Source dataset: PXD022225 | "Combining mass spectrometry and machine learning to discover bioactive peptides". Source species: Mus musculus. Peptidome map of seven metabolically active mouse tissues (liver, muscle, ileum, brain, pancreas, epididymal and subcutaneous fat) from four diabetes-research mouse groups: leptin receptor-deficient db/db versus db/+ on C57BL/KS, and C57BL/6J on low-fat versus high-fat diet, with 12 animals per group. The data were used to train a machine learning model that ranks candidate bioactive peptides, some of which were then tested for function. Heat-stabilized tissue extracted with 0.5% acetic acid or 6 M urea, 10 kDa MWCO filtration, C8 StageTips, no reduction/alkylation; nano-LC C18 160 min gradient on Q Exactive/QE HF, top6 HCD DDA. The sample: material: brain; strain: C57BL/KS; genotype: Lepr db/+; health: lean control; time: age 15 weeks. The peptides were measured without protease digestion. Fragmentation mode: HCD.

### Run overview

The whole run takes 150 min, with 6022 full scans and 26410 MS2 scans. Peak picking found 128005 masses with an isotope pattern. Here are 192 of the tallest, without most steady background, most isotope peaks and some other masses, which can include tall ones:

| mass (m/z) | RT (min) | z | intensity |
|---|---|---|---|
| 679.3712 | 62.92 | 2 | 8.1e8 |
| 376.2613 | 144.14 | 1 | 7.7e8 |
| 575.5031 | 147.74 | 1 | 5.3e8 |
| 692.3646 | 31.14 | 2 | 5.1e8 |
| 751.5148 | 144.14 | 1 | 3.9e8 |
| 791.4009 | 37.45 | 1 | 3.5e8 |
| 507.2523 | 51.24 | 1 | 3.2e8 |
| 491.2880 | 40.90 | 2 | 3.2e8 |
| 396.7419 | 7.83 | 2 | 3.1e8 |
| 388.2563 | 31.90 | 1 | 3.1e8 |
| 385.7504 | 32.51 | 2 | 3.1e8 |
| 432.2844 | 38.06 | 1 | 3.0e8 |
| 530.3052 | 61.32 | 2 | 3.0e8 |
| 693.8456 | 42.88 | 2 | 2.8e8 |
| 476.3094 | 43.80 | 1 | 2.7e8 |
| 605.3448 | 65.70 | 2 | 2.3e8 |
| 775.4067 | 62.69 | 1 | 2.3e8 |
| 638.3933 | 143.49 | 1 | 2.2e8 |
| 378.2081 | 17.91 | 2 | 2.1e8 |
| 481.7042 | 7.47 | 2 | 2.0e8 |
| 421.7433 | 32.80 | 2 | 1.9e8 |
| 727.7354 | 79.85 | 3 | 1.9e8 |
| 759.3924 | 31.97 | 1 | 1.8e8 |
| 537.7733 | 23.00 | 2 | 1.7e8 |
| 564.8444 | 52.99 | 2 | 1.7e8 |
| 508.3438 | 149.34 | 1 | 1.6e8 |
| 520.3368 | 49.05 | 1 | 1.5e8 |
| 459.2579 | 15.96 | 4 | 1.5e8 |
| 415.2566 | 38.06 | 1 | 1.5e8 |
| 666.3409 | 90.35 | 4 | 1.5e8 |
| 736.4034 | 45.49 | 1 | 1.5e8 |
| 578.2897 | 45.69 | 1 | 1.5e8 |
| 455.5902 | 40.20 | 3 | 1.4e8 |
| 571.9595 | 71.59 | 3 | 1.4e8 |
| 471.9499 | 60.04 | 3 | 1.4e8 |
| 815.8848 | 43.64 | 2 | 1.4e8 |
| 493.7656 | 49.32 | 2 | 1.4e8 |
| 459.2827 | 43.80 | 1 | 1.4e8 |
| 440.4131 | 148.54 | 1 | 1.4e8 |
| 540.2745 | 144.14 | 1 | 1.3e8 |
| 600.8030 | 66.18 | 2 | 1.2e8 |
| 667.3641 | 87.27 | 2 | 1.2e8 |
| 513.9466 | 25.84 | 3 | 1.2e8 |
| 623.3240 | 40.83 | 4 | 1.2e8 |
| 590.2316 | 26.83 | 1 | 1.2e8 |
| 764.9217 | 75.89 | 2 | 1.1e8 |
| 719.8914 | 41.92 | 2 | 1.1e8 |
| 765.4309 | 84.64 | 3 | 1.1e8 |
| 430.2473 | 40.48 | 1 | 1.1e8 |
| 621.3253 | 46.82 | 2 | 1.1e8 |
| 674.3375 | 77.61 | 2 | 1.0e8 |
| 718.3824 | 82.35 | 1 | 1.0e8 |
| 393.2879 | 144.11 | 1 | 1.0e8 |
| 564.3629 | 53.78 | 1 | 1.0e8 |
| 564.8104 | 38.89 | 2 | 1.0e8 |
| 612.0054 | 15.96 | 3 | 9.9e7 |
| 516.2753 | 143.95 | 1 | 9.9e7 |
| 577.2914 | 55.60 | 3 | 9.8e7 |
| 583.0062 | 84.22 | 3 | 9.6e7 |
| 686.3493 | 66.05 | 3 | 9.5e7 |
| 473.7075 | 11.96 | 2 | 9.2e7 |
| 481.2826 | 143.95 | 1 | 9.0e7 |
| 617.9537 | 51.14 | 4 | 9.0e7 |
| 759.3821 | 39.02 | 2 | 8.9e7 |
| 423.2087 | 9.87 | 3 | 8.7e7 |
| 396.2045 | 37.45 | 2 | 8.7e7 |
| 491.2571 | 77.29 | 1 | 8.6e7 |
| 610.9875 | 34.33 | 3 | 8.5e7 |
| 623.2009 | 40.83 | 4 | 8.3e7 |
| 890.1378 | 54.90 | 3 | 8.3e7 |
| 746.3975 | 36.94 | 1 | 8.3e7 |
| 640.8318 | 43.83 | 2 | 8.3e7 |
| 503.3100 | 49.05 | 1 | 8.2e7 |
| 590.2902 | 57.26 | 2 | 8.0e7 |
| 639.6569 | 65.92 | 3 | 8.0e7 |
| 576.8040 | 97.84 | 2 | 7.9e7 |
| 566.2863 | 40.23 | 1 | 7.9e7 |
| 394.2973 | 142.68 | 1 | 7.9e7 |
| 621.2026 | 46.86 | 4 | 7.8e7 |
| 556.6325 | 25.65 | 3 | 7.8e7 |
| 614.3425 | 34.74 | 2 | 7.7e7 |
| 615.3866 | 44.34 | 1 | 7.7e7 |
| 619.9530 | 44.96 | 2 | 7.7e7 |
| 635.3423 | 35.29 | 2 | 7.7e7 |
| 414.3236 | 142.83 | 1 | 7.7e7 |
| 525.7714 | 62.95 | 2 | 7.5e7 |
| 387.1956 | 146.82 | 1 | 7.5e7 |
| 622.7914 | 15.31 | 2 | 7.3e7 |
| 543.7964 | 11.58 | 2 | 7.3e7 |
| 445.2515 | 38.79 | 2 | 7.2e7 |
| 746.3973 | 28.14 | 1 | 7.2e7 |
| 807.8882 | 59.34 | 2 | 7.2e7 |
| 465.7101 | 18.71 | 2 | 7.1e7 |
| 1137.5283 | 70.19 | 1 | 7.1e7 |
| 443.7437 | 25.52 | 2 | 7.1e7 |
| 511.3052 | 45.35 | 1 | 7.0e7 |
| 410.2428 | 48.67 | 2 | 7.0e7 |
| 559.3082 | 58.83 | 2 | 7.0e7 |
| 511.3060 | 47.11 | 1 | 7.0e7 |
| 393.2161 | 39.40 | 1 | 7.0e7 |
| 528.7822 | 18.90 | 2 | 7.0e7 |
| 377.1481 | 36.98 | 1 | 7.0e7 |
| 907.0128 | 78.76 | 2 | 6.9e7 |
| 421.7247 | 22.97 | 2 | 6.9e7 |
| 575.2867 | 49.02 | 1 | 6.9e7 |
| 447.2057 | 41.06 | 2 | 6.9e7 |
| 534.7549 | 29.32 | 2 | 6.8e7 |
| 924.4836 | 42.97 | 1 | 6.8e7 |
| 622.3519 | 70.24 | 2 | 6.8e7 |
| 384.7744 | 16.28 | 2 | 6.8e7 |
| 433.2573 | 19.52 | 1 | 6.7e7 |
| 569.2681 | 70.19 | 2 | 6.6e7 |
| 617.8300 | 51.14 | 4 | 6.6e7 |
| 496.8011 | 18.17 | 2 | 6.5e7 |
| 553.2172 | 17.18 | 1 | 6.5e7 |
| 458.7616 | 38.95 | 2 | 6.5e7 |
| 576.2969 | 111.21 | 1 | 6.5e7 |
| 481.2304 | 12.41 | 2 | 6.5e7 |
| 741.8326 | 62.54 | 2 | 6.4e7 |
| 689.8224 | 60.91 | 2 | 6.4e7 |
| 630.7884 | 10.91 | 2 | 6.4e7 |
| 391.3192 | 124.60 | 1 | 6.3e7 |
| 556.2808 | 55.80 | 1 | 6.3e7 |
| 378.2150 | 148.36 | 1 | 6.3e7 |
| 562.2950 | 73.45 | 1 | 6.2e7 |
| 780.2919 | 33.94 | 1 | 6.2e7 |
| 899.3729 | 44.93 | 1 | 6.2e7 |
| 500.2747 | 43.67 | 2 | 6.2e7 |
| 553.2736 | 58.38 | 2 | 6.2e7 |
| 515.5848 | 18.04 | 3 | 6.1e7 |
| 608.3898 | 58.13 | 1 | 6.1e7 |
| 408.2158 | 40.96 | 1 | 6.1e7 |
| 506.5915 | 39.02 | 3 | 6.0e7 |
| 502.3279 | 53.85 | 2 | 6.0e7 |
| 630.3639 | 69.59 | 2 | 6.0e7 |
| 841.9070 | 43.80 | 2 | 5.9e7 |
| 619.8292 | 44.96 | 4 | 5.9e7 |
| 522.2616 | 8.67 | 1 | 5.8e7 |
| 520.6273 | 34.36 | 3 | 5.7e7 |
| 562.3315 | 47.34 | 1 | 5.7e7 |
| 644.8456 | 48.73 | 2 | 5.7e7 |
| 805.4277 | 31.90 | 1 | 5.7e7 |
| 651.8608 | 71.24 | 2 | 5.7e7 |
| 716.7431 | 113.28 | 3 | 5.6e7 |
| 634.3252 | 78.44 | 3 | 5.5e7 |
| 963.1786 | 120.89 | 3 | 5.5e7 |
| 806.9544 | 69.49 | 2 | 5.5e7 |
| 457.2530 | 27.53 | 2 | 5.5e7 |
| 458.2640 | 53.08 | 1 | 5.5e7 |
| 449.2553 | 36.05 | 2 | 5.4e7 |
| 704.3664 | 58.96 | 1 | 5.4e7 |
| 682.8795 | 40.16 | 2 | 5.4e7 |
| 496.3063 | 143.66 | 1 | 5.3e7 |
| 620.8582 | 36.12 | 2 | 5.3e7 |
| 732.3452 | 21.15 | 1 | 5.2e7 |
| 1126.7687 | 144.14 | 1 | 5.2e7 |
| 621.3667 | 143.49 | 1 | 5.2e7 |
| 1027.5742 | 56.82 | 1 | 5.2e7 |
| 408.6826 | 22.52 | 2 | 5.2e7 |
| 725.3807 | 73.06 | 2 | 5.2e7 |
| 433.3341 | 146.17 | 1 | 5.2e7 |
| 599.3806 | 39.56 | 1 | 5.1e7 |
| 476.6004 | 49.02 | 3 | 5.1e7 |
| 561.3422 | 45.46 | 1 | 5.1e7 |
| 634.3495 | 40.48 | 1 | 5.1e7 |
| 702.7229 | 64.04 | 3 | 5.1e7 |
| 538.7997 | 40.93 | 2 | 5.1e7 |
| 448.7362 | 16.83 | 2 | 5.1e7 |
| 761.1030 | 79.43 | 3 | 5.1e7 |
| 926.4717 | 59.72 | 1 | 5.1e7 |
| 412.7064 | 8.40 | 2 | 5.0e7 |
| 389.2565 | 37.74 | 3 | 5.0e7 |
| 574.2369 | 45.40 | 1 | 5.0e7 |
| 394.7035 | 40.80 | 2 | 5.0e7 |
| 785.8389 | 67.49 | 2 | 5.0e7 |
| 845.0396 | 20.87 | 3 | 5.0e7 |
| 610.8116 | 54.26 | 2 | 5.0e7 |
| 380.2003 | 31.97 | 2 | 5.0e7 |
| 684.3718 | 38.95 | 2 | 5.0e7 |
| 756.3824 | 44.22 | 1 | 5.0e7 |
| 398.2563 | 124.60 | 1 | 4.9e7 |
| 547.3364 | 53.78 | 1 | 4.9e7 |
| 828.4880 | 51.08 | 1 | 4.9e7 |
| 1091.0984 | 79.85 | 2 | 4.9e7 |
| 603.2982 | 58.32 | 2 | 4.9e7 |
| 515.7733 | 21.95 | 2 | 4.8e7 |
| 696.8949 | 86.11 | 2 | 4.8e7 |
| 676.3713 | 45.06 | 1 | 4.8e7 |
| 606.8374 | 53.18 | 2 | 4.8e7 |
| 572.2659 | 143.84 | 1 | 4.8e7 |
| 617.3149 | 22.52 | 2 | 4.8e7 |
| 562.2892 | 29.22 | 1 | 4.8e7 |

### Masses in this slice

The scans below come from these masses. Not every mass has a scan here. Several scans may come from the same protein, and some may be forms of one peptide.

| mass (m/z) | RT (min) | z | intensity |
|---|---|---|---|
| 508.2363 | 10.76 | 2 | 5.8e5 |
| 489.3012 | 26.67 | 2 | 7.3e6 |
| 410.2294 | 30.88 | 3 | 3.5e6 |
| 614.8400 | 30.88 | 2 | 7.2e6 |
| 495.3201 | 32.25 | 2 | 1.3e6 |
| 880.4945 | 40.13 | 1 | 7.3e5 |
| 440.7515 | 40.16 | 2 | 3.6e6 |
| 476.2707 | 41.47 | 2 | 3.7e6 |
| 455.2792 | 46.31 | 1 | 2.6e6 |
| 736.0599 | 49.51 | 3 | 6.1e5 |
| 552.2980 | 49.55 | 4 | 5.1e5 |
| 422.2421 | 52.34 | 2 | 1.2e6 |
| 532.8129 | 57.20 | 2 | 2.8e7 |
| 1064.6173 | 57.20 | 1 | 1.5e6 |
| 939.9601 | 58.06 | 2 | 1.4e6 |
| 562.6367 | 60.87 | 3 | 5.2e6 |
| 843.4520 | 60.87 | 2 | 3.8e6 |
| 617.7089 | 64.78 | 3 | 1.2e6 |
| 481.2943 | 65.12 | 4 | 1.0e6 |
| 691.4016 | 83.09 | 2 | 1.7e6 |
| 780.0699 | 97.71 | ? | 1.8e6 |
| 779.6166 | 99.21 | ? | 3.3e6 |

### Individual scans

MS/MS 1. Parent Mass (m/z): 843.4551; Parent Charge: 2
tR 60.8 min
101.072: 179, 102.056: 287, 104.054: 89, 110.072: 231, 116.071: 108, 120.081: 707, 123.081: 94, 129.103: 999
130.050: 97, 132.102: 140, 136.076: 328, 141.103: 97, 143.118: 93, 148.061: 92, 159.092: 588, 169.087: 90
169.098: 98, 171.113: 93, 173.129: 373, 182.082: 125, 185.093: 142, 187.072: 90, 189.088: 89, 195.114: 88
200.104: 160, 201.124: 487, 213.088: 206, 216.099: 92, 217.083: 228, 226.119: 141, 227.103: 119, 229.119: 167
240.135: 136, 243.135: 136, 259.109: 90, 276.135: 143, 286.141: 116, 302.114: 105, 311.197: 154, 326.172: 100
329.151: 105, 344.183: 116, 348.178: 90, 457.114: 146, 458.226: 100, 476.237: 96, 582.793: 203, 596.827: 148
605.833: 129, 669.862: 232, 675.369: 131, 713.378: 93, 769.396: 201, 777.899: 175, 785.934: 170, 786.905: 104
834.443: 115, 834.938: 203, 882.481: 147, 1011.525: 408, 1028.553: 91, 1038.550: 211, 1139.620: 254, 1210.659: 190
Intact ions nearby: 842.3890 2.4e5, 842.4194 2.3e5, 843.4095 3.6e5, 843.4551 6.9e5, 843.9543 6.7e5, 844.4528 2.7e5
Interpreted peaks: 132.102 (y1 +L); 348.178 (y3 +SE); 476.237 (y4 +Q); 675.369 (y6 +KA); 785.934 (y15++); 229.119 (b2 +DL); 286.141 (b3 +G); 769.396 (b8); 882.481 (b9 +L); 1011.525 (b10 +E); 1139.620 (b11 +K); 1210.659 (b12 +A); 605.833 (b12++); 669.862 (b13++ +Q); 713.378 (b14++ +S); 777.899 (b15++ +E); 243.135 (y2-H2O); 458.226 (y4-H2O); 596.827 (b12-H2O++); 201.124 (a2); 834.443 (p-H2O++); 834.938 (p-NH3++); 200.104 (int(GAA)); 101.072 (immonium Q); 102.056 (immonium E)
Proposed peptide: DLGAARANLEKAQSEL, 0.90

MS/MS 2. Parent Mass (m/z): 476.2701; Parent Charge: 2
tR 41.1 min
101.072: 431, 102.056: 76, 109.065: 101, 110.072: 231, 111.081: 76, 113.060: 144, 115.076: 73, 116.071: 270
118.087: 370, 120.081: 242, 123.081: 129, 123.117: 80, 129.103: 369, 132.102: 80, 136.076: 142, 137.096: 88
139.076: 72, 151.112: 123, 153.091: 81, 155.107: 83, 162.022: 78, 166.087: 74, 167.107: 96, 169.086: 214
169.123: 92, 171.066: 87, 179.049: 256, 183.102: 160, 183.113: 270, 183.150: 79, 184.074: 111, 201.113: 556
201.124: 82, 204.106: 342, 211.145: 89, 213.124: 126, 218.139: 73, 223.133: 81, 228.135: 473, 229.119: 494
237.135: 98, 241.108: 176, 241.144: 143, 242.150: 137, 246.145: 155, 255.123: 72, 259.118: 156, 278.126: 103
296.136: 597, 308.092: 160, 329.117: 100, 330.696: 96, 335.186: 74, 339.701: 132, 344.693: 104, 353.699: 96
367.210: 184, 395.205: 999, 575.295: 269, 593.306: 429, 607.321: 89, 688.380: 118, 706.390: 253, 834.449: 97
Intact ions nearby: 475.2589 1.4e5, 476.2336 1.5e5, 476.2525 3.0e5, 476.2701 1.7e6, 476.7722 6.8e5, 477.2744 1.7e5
Interpreted peaks: 118.087 (y1 +V); 246.145 (y2 +Q); 296.136 (b3 +ASH); 395.205 (b4 +V); 593.306 (b6 +PT); 706.390 (b7 +L); 353.699 (b7++); 834.449 (b8 +Q); 228.135 (y2-H2O); 229.119 (y2-NH3); 278.126 (b3-H2O); 575.295 (b6-H2O); 688.380 (b7-H2O); 344.693 (b7-H2O++); 367.210 (a4); 101.072 (immonium Q); 110.072 (immonium H)
Proposed peptide: ASHVPTLQV, 0.99

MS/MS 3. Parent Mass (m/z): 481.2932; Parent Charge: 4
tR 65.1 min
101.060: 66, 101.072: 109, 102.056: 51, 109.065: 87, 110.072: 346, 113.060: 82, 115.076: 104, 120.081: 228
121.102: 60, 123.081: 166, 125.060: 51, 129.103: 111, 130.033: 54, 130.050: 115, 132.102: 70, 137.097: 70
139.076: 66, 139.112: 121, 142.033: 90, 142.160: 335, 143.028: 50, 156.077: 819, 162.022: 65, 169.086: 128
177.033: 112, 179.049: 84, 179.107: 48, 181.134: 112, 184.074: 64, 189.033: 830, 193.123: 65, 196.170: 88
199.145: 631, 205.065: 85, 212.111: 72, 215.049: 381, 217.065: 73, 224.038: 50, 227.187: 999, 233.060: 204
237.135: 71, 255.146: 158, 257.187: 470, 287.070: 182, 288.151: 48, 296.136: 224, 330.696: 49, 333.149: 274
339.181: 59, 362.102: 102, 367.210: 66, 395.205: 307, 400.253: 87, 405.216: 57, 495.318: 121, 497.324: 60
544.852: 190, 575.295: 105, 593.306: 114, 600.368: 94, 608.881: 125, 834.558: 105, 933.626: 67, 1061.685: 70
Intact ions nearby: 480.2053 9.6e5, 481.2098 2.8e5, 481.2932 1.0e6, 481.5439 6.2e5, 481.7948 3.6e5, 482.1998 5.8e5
Relative to scan 2, the neutral mass is about 970.62 Da heavier. The peaks in common include that scan's b3, b4 and b6.
Interpreted peaks: 156.077 (y1 +H); 255.146 (y2 +V); 495.318 (y9++); 544.852 (y10++ +V); 608.881 (y11++ +Q); 296.136 (b3 +ASH); 395.205 (b4 +V); 593.306 (b6 +PT); 237.135 (y2-H2O); 600.368 (y11-NH3++); 575.295 (b6-H2O); 288.151 (b6-H2O++); 367.210 (a4); 497.324 (int(QVLR)); 101.072 (immonium Q); 110.072 (immonium H)
Proposed peptide: ASHVPTLQVLRPGLVVVH, 0.90

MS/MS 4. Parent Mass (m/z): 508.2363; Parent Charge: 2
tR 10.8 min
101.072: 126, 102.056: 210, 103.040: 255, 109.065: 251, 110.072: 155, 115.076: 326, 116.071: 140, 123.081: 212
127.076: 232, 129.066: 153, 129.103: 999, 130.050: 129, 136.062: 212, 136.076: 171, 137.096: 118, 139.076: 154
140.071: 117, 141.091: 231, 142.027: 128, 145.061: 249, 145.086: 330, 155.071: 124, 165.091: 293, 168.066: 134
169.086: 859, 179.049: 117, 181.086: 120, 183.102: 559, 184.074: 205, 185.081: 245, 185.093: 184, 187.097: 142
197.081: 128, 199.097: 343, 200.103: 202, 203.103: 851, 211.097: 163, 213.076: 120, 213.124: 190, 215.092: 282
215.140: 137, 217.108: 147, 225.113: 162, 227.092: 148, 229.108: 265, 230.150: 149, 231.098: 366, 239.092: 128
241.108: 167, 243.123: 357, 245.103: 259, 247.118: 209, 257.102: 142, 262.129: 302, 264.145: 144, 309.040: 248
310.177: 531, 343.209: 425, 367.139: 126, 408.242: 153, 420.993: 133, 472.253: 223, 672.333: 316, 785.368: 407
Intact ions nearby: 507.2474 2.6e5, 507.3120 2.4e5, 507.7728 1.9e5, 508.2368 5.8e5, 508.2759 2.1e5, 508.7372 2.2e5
Interpreted peaks: 310.177 (y2 +KY); 785.368 (y7); 231.098 (b2 +TE); 203.103 (a2); 102.056 (immonium E); 136.076 (immonium Y)
Proposed peptide: TEDGTTTKY, 0.70

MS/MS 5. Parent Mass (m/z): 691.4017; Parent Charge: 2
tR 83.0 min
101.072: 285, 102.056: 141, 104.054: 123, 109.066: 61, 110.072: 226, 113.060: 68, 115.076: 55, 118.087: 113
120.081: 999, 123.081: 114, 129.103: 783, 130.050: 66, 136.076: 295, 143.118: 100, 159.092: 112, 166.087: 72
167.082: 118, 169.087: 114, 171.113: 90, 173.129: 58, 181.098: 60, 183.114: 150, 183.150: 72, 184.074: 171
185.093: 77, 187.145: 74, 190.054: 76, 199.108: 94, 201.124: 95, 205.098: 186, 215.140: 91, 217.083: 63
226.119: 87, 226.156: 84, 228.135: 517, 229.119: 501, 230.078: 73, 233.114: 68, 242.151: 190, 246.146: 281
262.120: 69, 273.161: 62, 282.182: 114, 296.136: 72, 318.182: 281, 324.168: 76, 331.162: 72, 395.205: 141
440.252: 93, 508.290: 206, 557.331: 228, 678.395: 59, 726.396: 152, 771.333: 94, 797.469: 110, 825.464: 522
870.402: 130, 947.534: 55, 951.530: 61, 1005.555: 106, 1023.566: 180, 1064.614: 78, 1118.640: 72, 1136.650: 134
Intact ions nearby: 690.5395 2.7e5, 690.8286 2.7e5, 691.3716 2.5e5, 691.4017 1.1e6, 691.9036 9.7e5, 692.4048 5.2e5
Against scan 2, this peptide measures about 430.26 Da heavier. The peaks in common include that scan's y1 and y2. Moved by the same mass: that scan's b3 to 726.396 (b7 here), b4 to 825.464 (b8 here), b6 to 1023.566 (b10 here), b7 to 1136.650 (b11 here).
Interpreted peaks: 118.087 (y1 +V); 246.146 (y2 +Q); 557.331 (y5 +PTL); 951.530 (y9); 1064.614 (y10 +L); 205.098 (b2 +FG); 318.182 (b3 +I); 726.396 (b7); 825.464 (b8 +V); 1023.566 (b10 +PT); 1136.650 (b11 +L); 228.135 (y2-H2O); 229.119 (y2-NH3); 1005.555 (b10-H2O); 1118.640 (b11-H2O); 797.469 (a8); 143.118 (int(GI-CO)); 171.113 (int(GI)); 181.098 (int(PT-H2O)); 187.145 (int(TL-CO)); 199.108 (int(PT)); 215.140 (int(TL)); 242.151 (int(LQ)); 296.136 (int(ASH)); 324.168 (int(SHV)); 395.205 (int(ASHV)); 440.252 (int(PTLQ)); 101.072 (immonium Q); 110.072 (immonium H); 120.081 (immonium F)
Proposed peptide: FGILASHVPTLQV, 0.99

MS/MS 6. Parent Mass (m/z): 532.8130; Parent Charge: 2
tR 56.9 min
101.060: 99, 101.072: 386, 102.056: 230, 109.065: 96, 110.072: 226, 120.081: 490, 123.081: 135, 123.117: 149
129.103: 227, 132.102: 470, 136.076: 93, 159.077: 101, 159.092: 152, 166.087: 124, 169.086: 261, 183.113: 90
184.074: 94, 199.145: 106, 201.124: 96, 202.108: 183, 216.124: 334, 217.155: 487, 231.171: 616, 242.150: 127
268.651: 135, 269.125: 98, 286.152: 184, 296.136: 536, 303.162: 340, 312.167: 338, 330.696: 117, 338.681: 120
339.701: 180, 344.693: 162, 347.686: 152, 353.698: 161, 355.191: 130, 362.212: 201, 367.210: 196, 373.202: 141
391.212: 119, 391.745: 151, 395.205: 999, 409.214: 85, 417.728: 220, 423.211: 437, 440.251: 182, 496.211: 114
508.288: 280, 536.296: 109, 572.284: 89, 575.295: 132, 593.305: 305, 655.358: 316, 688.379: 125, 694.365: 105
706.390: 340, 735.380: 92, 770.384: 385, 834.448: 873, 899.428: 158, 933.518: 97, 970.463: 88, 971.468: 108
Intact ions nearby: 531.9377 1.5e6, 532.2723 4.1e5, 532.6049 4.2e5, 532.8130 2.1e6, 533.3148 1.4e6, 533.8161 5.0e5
Against scan 2, the neutral mass is about 113.09 Da heavier. Shared peaks include that scan's b3, b4, b6, b7, b7++ and b8. Shifted by that mass: that scan's y1 to 231.171 (y2 here).
Interpreted peaks: 132.102 (y1 +L); 231.171 (y2 +V); 159.077 (b2 +AS); 296.136 (b3 +H); 395.205 (b4 +V); 593.305 (b6 +PT); 706.390 (b7 +L); 353.698 (b7++); 834.448 (b8 +Q); 417.728 (b8++); 933.518 (b9 +V); 575.295 (b6-H2O); 688.379 (b7-H2O); 344.693 (b7-H2O++); 409.214 (b8-NH3++); 367.210 (a4); 440.251 (int(PTLQ)); 101.072 (immonium Q); 110.072 (immonium H)
Proposed peptide: ASHVPTLQVL, 0.99

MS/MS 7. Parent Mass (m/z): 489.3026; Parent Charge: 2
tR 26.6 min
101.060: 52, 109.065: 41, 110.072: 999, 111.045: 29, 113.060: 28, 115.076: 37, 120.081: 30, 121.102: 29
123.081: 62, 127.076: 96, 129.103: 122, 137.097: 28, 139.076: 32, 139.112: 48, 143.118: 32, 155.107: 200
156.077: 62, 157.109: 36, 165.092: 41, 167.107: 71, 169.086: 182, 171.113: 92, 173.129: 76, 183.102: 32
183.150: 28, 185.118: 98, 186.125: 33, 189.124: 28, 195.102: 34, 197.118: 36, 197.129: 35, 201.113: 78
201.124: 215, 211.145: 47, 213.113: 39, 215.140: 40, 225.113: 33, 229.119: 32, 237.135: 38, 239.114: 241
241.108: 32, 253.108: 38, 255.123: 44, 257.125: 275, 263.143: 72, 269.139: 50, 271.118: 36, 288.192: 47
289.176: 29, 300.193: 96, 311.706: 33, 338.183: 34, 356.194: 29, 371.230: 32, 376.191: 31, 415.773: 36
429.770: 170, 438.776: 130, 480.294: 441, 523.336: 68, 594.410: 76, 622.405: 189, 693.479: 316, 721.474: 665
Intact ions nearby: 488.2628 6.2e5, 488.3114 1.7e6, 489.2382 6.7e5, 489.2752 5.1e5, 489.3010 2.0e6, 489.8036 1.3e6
Interpreted peaks: 257.125 (y2 +HT); 356.194 (y3 +V); 523.336 (b5); 622.405 (b6 +V); 311.706 (b6++); 721.474 (b7 +V); 429.770 (b8++ +H); 239.114 (y2-H2O); 338.183 (y3-H2O); 237.135 (b2-NH3); 594.410 (a6); 693.479 (a7); 480.294 (p-H2O++); 143.118 (int(GL-CO)); 171.113 (int(GL)); 110.072 (immonium H)
Proposed peptide: RPGLVVVHT, 0.80

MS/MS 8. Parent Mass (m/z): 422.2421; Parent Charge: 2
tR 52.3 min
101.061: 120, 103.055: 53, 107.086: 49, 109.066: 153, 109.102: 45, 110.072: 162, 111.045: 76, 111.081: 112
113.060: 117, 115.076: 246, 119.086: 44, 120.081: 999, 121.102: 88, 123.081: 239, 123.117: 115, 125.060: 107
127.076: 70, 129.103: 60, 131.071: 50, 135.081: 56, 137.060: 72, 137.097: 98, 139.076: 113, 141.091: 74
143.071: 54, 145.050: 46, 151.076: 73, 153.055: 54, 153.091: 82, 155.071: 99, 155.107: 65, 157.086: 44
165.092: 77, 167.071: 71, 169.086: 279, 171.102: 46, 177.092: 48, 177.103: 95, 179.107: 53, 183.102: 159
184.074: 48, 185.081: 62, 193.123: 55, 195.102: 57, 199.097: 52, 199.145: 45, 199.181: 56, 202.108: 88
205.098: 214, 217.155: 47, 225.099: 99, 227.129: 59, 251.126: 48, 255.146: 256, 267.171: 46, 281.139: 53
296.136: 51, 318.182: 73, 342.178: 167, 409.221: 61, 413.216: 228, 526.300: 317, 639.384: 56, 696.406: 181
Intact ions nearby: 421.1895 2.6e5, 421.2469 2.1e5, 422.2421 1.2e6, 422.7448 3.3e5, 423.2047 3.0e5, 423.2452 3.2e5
Compared with scan 5, the neutral mass is about 538.32 Da lighter. Shared peaks include scan 5's b2 and b3. Shifted by that mass: that scan's y9 to 413.216 (y4 here), y10 to 526.300 (y5 here).
Interpreted peaks: 255.146 (y2 +HV); 342.178 (y3 +S); 413.216 (y4 +A); 526.300 (y5 +L); 639.384 (y6 +I); 696.406 (y7 +G); 205.098 (b2 +FG); 318.182 (b3 +I); 177.103 (a2); 296.136 (int(ASH)); 409.221 (int(LASH)); 110.072 (immonium H); 120.081 (immonium F)
Proposed peptide: FGILASHV, 0.99

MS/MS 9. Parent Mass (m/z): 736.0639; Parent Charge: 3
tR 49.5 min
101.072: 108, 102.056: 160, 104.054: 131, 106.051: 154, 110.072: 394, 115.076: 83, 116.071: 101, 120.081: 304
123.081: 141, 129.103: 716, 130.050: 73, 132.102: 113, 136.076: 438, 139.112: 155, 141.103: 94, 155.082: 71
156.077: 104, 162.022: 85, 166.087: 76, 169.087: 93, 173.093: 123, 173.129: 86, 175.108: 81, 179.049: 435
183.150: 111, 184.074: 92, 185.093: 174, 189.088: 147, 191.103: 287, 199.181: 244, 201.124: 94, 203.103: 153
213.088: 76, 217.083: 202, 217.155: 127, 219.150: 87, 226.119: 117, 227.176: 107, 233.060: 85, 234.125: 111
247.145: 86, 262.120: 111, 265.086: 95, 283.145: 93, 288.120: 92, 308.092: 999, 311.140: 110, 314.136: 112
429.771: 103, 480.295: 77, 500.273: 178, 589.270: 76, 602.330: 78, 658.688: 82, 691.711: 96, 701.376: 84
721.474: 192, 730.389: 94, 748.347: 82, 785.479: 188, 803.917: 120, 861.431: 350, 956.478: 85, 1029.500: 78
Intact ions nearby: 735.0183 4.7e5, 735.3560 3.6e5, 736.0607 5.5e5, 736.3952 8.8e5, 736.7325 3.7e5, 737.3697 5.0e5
Interpreted peaks: 106.051 (y1 +S); 721.474 (b7); 429.771 (b8++ +H); 480.295 (b9++ +T); 602.330 (b11++ +ED); 102.056 (immonium E); 110.072 (immonium H); 120.081 (immonium F); 136.076 (immonium Y)
Proposed peptide: RPGLVVVHTEDGTTTKYFVS, 0.90

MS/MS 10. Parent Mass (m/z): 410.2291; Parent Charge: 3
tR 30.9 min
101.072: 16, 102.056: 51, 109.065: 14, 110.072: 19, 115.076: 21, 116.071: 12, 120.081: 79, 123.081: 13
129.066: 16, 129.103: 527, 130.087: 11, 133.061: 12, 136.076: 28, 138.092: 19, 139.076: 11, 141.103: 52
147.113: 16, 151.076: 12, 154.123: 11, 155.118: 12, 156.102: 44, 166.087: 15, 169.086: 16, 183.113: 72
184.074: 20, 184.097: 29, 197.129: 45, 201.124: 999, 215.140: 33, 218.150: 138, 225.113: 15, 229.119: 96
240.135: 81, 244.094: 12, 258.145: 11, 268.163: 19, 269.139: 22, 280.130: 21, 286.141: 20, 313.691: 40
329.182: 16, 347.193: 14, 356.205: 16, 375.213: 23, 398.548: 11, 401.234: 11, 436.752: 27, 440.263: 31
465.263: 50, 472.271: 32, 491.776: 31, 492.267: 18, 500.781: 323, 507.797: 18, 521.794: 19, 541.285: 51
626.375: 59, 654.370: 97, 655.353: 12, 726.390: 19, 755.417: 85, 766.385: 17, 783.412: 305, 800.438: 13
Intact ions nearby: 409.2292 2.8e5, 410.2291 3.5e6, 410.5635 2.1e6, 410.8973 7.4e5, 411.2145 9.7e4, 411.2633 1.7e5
Interpreted peaks: 218.150 (y2 +KA); 347.193 (y3 +E); 401.234 (y7++); 436.752 (y8++ +A); 472.271 (y9++ +A); 500.781 (y10++ +G); 229.119 (b2 +DL); 286.141 (b3 +G); 655.353 (b7); 329.182 (y3-H2O); 491.776 (y10-H2O++); 492.267 (y10-NH3++); 201.124 (a2); 258.145 (a3); 101.072 (int(GA-CO)); 129.066 (int(GA)); 356.205 (int(GAAR)); 102.056 (immonium E)
Proposed peptide: DLGAARANLEKA, 0.99

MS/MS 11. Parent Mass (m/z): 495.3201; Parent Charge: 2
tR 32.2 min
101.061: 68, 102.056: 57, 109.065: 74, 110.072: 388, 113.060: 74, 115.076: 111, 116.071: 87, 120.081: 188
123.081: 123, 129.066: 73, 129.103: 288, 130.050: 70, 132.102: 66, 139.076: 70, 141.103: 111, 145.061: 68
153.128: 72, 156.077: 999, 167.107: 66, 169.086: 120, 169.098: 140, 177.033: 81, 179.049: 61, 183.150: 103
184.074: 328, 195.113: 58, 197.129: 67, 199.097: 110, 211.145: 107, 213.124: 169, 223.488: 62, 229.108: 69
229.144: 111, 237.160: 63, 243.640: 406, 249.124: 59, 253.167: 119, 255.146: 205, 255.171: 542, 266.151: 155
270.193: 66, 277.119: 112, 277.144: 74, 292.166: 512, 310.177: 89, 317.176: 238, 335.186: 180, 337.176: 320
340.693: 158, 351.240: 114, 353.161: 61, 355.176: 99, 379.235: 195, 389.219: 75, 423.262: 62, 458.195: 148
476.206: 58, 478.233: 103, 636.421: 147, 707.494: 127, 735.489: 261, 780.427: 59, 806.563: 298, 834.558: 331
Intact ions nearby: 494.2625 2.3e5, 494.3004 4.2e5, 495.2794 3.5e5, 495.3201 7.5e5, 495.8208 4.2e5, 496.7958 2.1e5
Interpreted peaks: 156.077 (y1 +H); 255.146 (y2 +V); 270.193 (b2 +LR); 636.421 (b6); 735.489 (b7 +V); 834.558 (b8 +V); 253.167 (b2-NH3); 707.494 (a7); 806.563 (a8); 110.072 (immonium H)
Proposed peptide: LRPGLVVVH, 0.98

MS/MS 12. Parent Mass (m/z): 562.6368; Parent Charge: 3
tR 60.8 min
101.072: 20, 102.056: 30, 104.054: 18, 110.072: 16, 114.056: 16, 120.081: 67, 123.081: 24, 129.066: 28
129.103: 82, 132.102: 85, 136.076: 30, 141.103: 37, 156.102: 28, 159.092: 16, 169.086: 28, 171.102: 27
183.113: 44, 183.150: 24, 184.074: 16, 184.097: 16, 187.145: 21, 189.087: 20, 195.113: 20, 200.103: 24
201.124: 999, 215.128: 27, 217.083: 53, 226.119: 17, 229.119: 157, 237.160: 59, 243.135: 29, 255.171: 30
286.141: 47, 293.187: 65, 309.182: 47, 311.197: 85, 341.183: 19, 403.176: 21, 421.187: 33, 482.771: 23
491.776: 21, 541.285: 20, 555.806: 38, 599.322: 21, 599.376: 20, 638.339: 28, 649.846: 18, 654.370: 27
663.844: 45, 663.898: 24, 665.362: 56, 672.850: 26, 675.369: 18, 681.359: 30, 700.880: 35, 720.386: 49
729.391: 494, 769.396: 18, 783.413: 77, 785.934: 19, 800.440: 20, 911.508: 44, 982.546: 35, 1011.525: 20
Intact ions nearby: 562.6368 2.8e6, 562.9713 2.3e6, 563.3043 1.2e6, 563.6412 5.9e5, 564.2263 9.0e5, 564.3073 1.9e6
The same neutral mass as scan 1, in a different charge state and at about the same time. Recurring here: that scan's b2, b3, b8, b10, y1, y6 and y15++.
Interpreted peaks: 132.102 (y1 +L); 675.369 (y6); 665.362 (y12++); 700.880 (y13++ +A); 729.391 (y14++ +G); 785.934 (y15++ +L); 229.119 (b2 +DL); 286.141 (b3 +G); 769.396 (b8); 1011.525 (b10 +LE); 243.135 (y2-H2O); 720.386 (y14-H2O++); 201.124 (a2); 129.066 (int(GA)); 189.087 (int(SE-CO)); 200.103 (int(AQ)); 217.083 (int(SE)); 101.072 (immonium Q); 102.056 (immonium E)
Proposed peptide: DLGAARANLEKAQSEL, 0.90

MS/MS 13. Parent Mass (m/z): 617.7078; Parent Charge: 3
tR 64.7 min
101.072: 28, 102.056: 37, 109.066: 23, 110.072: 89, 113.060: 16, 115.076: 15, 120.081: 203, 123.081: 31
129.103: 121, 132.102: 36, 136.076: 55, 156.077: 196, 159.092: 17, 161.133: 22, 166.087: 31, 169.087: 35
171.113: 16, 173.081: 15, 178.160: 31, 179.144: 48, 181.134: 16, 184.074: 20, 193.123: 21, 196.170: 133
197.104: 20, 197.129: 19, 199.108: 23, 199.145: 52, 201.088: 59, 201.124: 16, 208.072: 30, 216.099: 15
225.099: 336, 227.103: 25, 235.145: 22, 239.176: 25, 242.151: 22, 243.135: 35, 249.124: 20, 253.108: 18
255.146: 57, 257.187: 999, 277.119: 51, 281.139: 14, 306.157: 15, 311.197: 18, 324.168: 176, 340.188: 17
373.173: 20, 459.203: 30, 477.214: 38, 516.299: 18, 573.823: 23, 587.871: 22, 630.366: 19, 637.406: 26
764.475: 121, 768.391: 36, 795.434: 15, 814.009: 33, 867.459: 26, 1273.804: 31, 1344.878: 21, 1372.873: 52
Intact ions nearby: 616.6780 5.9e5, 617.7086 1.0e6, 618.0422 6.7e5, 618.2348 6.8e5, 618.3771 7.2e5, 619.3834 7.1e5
Against scan 3, this peptide measures about 71.04 Da lighter. The peaks in common include that scan's y1 and y2. Shifted by that mass: scan 3's b3 to 225.099 (b2 here), b4 to 324.168 (b3 here).
Interpreted peaks: 156.077 (y1 +H); 255.146 (y2 +V); 764.475 (y14++); 814.009 (y15++ +V); 225.099 (b2 +SH); 324.168 (b3 +V); 306.157 (b3-H2O); 197.104 (a2); 101.072 (immonium Q); 110.072 (immonium H)
Proposed peptide: SHVPTLQVLRPGLVVVH, 0.90

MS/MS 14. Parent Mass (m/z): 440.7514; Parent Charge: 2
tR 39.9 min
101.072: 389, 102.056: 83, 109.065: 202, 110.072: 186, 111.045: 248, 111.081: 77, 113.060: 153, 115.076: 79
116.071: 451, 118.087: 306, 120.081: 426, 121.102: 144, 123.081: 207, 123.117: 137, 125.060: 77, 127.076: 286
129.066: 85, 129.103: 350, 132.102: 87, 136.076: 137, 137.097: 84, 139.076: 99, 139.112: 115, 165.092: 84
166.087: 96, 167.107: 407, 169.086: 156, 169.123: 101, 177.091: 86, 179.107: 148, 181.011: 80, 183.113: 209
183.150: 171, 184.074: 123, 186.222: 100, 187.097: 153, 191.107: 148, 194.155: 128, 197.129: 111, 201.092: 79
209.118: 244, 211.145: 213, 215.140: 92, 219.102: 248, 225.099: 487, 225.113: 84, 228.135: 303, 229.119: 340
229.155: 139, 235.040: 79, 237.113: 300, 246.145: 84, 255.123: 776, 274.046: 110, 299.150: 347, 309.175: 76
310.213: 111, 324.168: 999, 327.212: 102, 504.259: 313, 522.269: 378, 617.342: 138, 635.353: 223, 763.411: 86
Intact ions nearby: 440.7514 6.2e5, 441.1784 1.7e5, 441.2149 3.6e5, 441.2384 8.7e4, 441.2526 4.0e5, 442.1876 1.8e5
Compared with scan 2, this peptide measures about 71.04 Da lighter. Recurring here: that scan's y1 and y2. Moved by the same mass: scan 2's b3 to 225.099 (b2 here), b4 to 324.168 (b3 here), b6 to 522.269 (b5 here), b7 to 635.353 (b6 here), b8 to 763.411 (b7 here).
Interpreted peaks: 118.087 (y1 +V); 246.145 (y2 +Q); 225.099 (b2 +SH); 324.168 (b3 +V); 522.269 (b5 +PT); 635.353 (b6 +L); 763.411 (b7 +Q); 228.135 (y2-H2O); 229.119 (y2-NH3); 504.259 (b5-H2O); 617.342 (b6-H2O); 309.175 (b6-H2O++); 101.072 (immonium Q); 110.072 (immonium H)
Proposed peptide: SHVPTLQV, 0.90

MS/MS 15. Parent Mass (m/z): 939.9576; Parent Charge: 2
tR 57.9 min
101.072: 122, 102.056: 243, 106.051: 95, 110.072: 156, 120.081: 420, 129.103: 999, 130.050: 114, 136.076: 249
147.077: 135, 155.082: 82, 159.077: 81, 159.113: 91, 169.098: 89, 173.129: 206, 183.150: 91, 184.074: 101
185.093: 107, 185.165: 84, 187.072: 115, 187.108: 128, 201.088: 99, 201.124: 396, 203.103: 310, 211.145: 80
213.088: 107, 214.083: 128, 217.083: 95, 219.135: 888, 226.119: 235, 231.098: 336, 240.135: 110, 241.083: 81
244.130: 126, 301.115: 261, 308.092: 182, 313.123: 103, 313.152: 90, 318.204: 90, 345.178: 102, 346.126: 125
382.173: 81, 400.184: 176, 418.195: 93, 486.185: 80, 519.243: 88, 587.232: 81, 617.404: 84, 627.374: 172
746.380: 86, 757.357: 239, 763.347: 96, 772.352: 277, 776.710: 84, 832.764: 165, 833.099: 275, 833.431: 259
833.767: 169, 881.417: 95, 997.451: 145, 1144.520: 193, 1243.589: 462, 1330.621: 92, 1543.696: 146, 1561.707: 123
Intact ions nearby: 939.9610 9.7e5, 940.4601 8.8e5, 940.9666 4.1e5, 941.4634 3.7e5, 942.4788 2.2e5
Interpreted peaks: 219.135 (y2 +TV); 318.204 (y3 +V); 231.098 (b2 +TE); 346.126 (b3 +D); 997.451 (b9); 1144.520 (b10 +F); 1243.589 (b11 +V); 1330.621 (b12 +S); 1561.707 (b15 +SGS); 881.417 (b17++ +VT); 201.124 (y2-H2O); 213.088 (b2-H2O); 486.185 (b5-H2O); 587.232 (b6-H2O); 1543.696 (b15-H2O); 772.352 (b15-H2O++); 203.103 (a2); 159.077 (int(GT)); 159.113 (int(VS-CO)); 169.098 (int(VS-H2O)); 187.108 (int(VS)); 226.119 (int(GSV-H2O)); 244.130 (int(GSV)); 345.178 (int(GSVT)); 102.056 (immonium E); 120.081 (immonium F); 136.076 (immonium Y)
Proposed peptide: TEDGTTTKYFVSSGSVTV, 0.99

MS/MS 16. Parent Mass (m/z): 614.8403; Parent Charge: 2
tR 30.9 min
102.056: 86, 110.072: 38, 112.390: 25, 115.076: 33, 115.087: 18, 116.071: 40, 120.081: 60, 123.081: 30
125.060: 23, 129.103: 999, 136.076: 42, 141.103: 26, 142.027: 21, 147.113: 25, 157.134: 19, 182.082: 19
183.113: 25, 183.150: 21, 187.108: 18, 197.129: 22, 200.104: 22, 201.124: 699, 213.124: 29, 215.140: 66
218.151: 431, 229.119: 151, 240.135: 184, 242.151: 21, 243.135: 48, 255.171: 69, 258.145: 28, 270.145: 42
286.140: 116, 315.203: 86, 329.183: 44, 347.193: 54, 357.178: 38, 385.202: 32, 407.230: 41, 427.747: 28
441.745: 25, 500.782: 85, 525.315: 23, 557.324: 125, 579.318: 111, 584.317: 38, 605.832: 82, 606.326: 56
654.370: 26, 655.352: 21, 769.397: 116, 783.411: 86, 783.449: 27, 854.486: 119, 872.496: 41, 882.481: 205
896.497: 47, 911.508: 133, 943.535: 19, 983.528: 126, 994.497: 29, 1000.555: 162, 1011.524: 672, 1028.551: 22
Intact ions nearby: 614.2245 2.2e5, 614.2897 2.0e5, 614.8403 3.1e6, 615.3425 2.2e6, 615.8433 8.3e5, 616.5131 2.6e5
The same neutral mass as scan 10, in a different charge state and at about the same time. The peaks in common include that scan's b2, b3, b7, y2, y3 and y10++.
Interpreted peaks: 218.151 (y2 +KA); 347.193 (y3 +E); 872.496 (y8); 943.535 (y9 +A); 1000.555 (y10 +G); 500.782 (y10++); 557.324 (y11++ +L); 229.119 (b2 +DL); 286.140 (b3 +G); 357.178 (b4 +A); 584.317 (b6 +AR); 655.352 (b7 +A); 769.397 (b8 +N); 385.202 (b8++); 882.481 (b9 +L); 441.745 (b9++); 1011.524 (b10 +E); 329.183 (y3-H2O); 783.449 (y7-H2O); 854.486 (y8-H2O); 427.747 (y8-H2O++); 983.528 (y10-NH3); 994.497 (b10-NH3); 201.124 (a2); 258.145 (a3); 605.832 (p-H2O++); 606.326 (p-NH3++); 200.104 (int(GAA)); 215.140 (int(LE-CO)); 242.151 (int(LGA)); 243.135 (int(LE)); 102.056 (immonium E)
Proposed peptide: DLGAARANLEKA, 0.99

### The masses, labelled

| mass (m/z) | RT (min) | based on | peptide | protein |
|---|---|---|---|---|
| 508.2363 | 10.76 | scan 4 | TEDGTTTKY (uncertain) | Atp5f1d, if the peptide is right |
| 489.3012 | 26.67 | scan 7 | RPGLVVVHT (uncertain) | Atp5f1d, if the peptide is right |
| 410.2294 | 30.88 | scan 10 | DLGAARANLEKA | Atp5f1d |
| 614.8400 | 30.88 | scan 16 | DLGAARANLEKA | Atp5f1d |
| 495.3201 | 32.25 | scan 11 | LRPGLVVVH | Atp5f1d |
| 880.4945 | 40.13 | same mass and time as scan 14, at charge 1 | SHVPTLQV | Atp5f1d |
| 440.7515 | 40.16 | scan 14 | SHVPTLQV | Atp5f1d |
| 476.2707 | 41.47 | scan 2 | ASHVPTLQV | Atp5f1d |
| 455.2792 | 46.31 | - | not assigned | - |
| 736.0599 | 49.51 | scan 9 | RPGLVVVHTEDGTTTKYFVS | Atp5f1d |
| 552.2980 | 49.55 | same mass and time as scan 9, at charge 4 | RPGLVVVHTEDGTTTKYFVS | Atp5f1d |
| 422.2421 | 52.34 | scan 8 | FGILASHV | Atp5f1d |
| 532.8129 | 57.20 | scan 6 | ASHVPTLQVL | Atp5f1d |
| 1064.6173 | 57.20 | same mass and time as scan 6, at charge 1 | ASHVPTLQVL | Atp5f1d |
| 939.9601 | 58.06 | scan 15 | TEDGTTTKYFVSSGSVTV | Atp5f1d |
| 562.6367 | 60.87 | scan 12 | DLGAARANLEKAQSEL | Atp5f1d |
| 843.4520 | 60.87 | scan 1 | DLGAARANLEKAQSEL | Atp5f1d |
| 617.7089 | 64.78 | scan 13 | SHVPTLQVLRPGLVVVH | Atp5f1d |
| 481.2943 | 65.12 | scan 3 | ASHVPTLQVLRPGLVVVH | Atp5f1d |
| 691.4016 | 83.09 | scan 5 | FGILASHVPTLQV | Atp5f1d |
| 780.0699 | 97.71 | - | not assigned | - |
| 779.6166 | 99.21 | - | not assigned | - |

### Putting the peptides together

- Scans 1, 2, 3, 5, 6, 8, 9, 10, 11, 12, 13, 14, 15 and 16: 12 peptides of ATP synthase F(1) complex subunit delta, mitochondrial (Atp5f1d, Q9D3D9). These scans cover residues 67-106 and 126-141 of its 168 residues. Scans 4 and 7 may belong here too.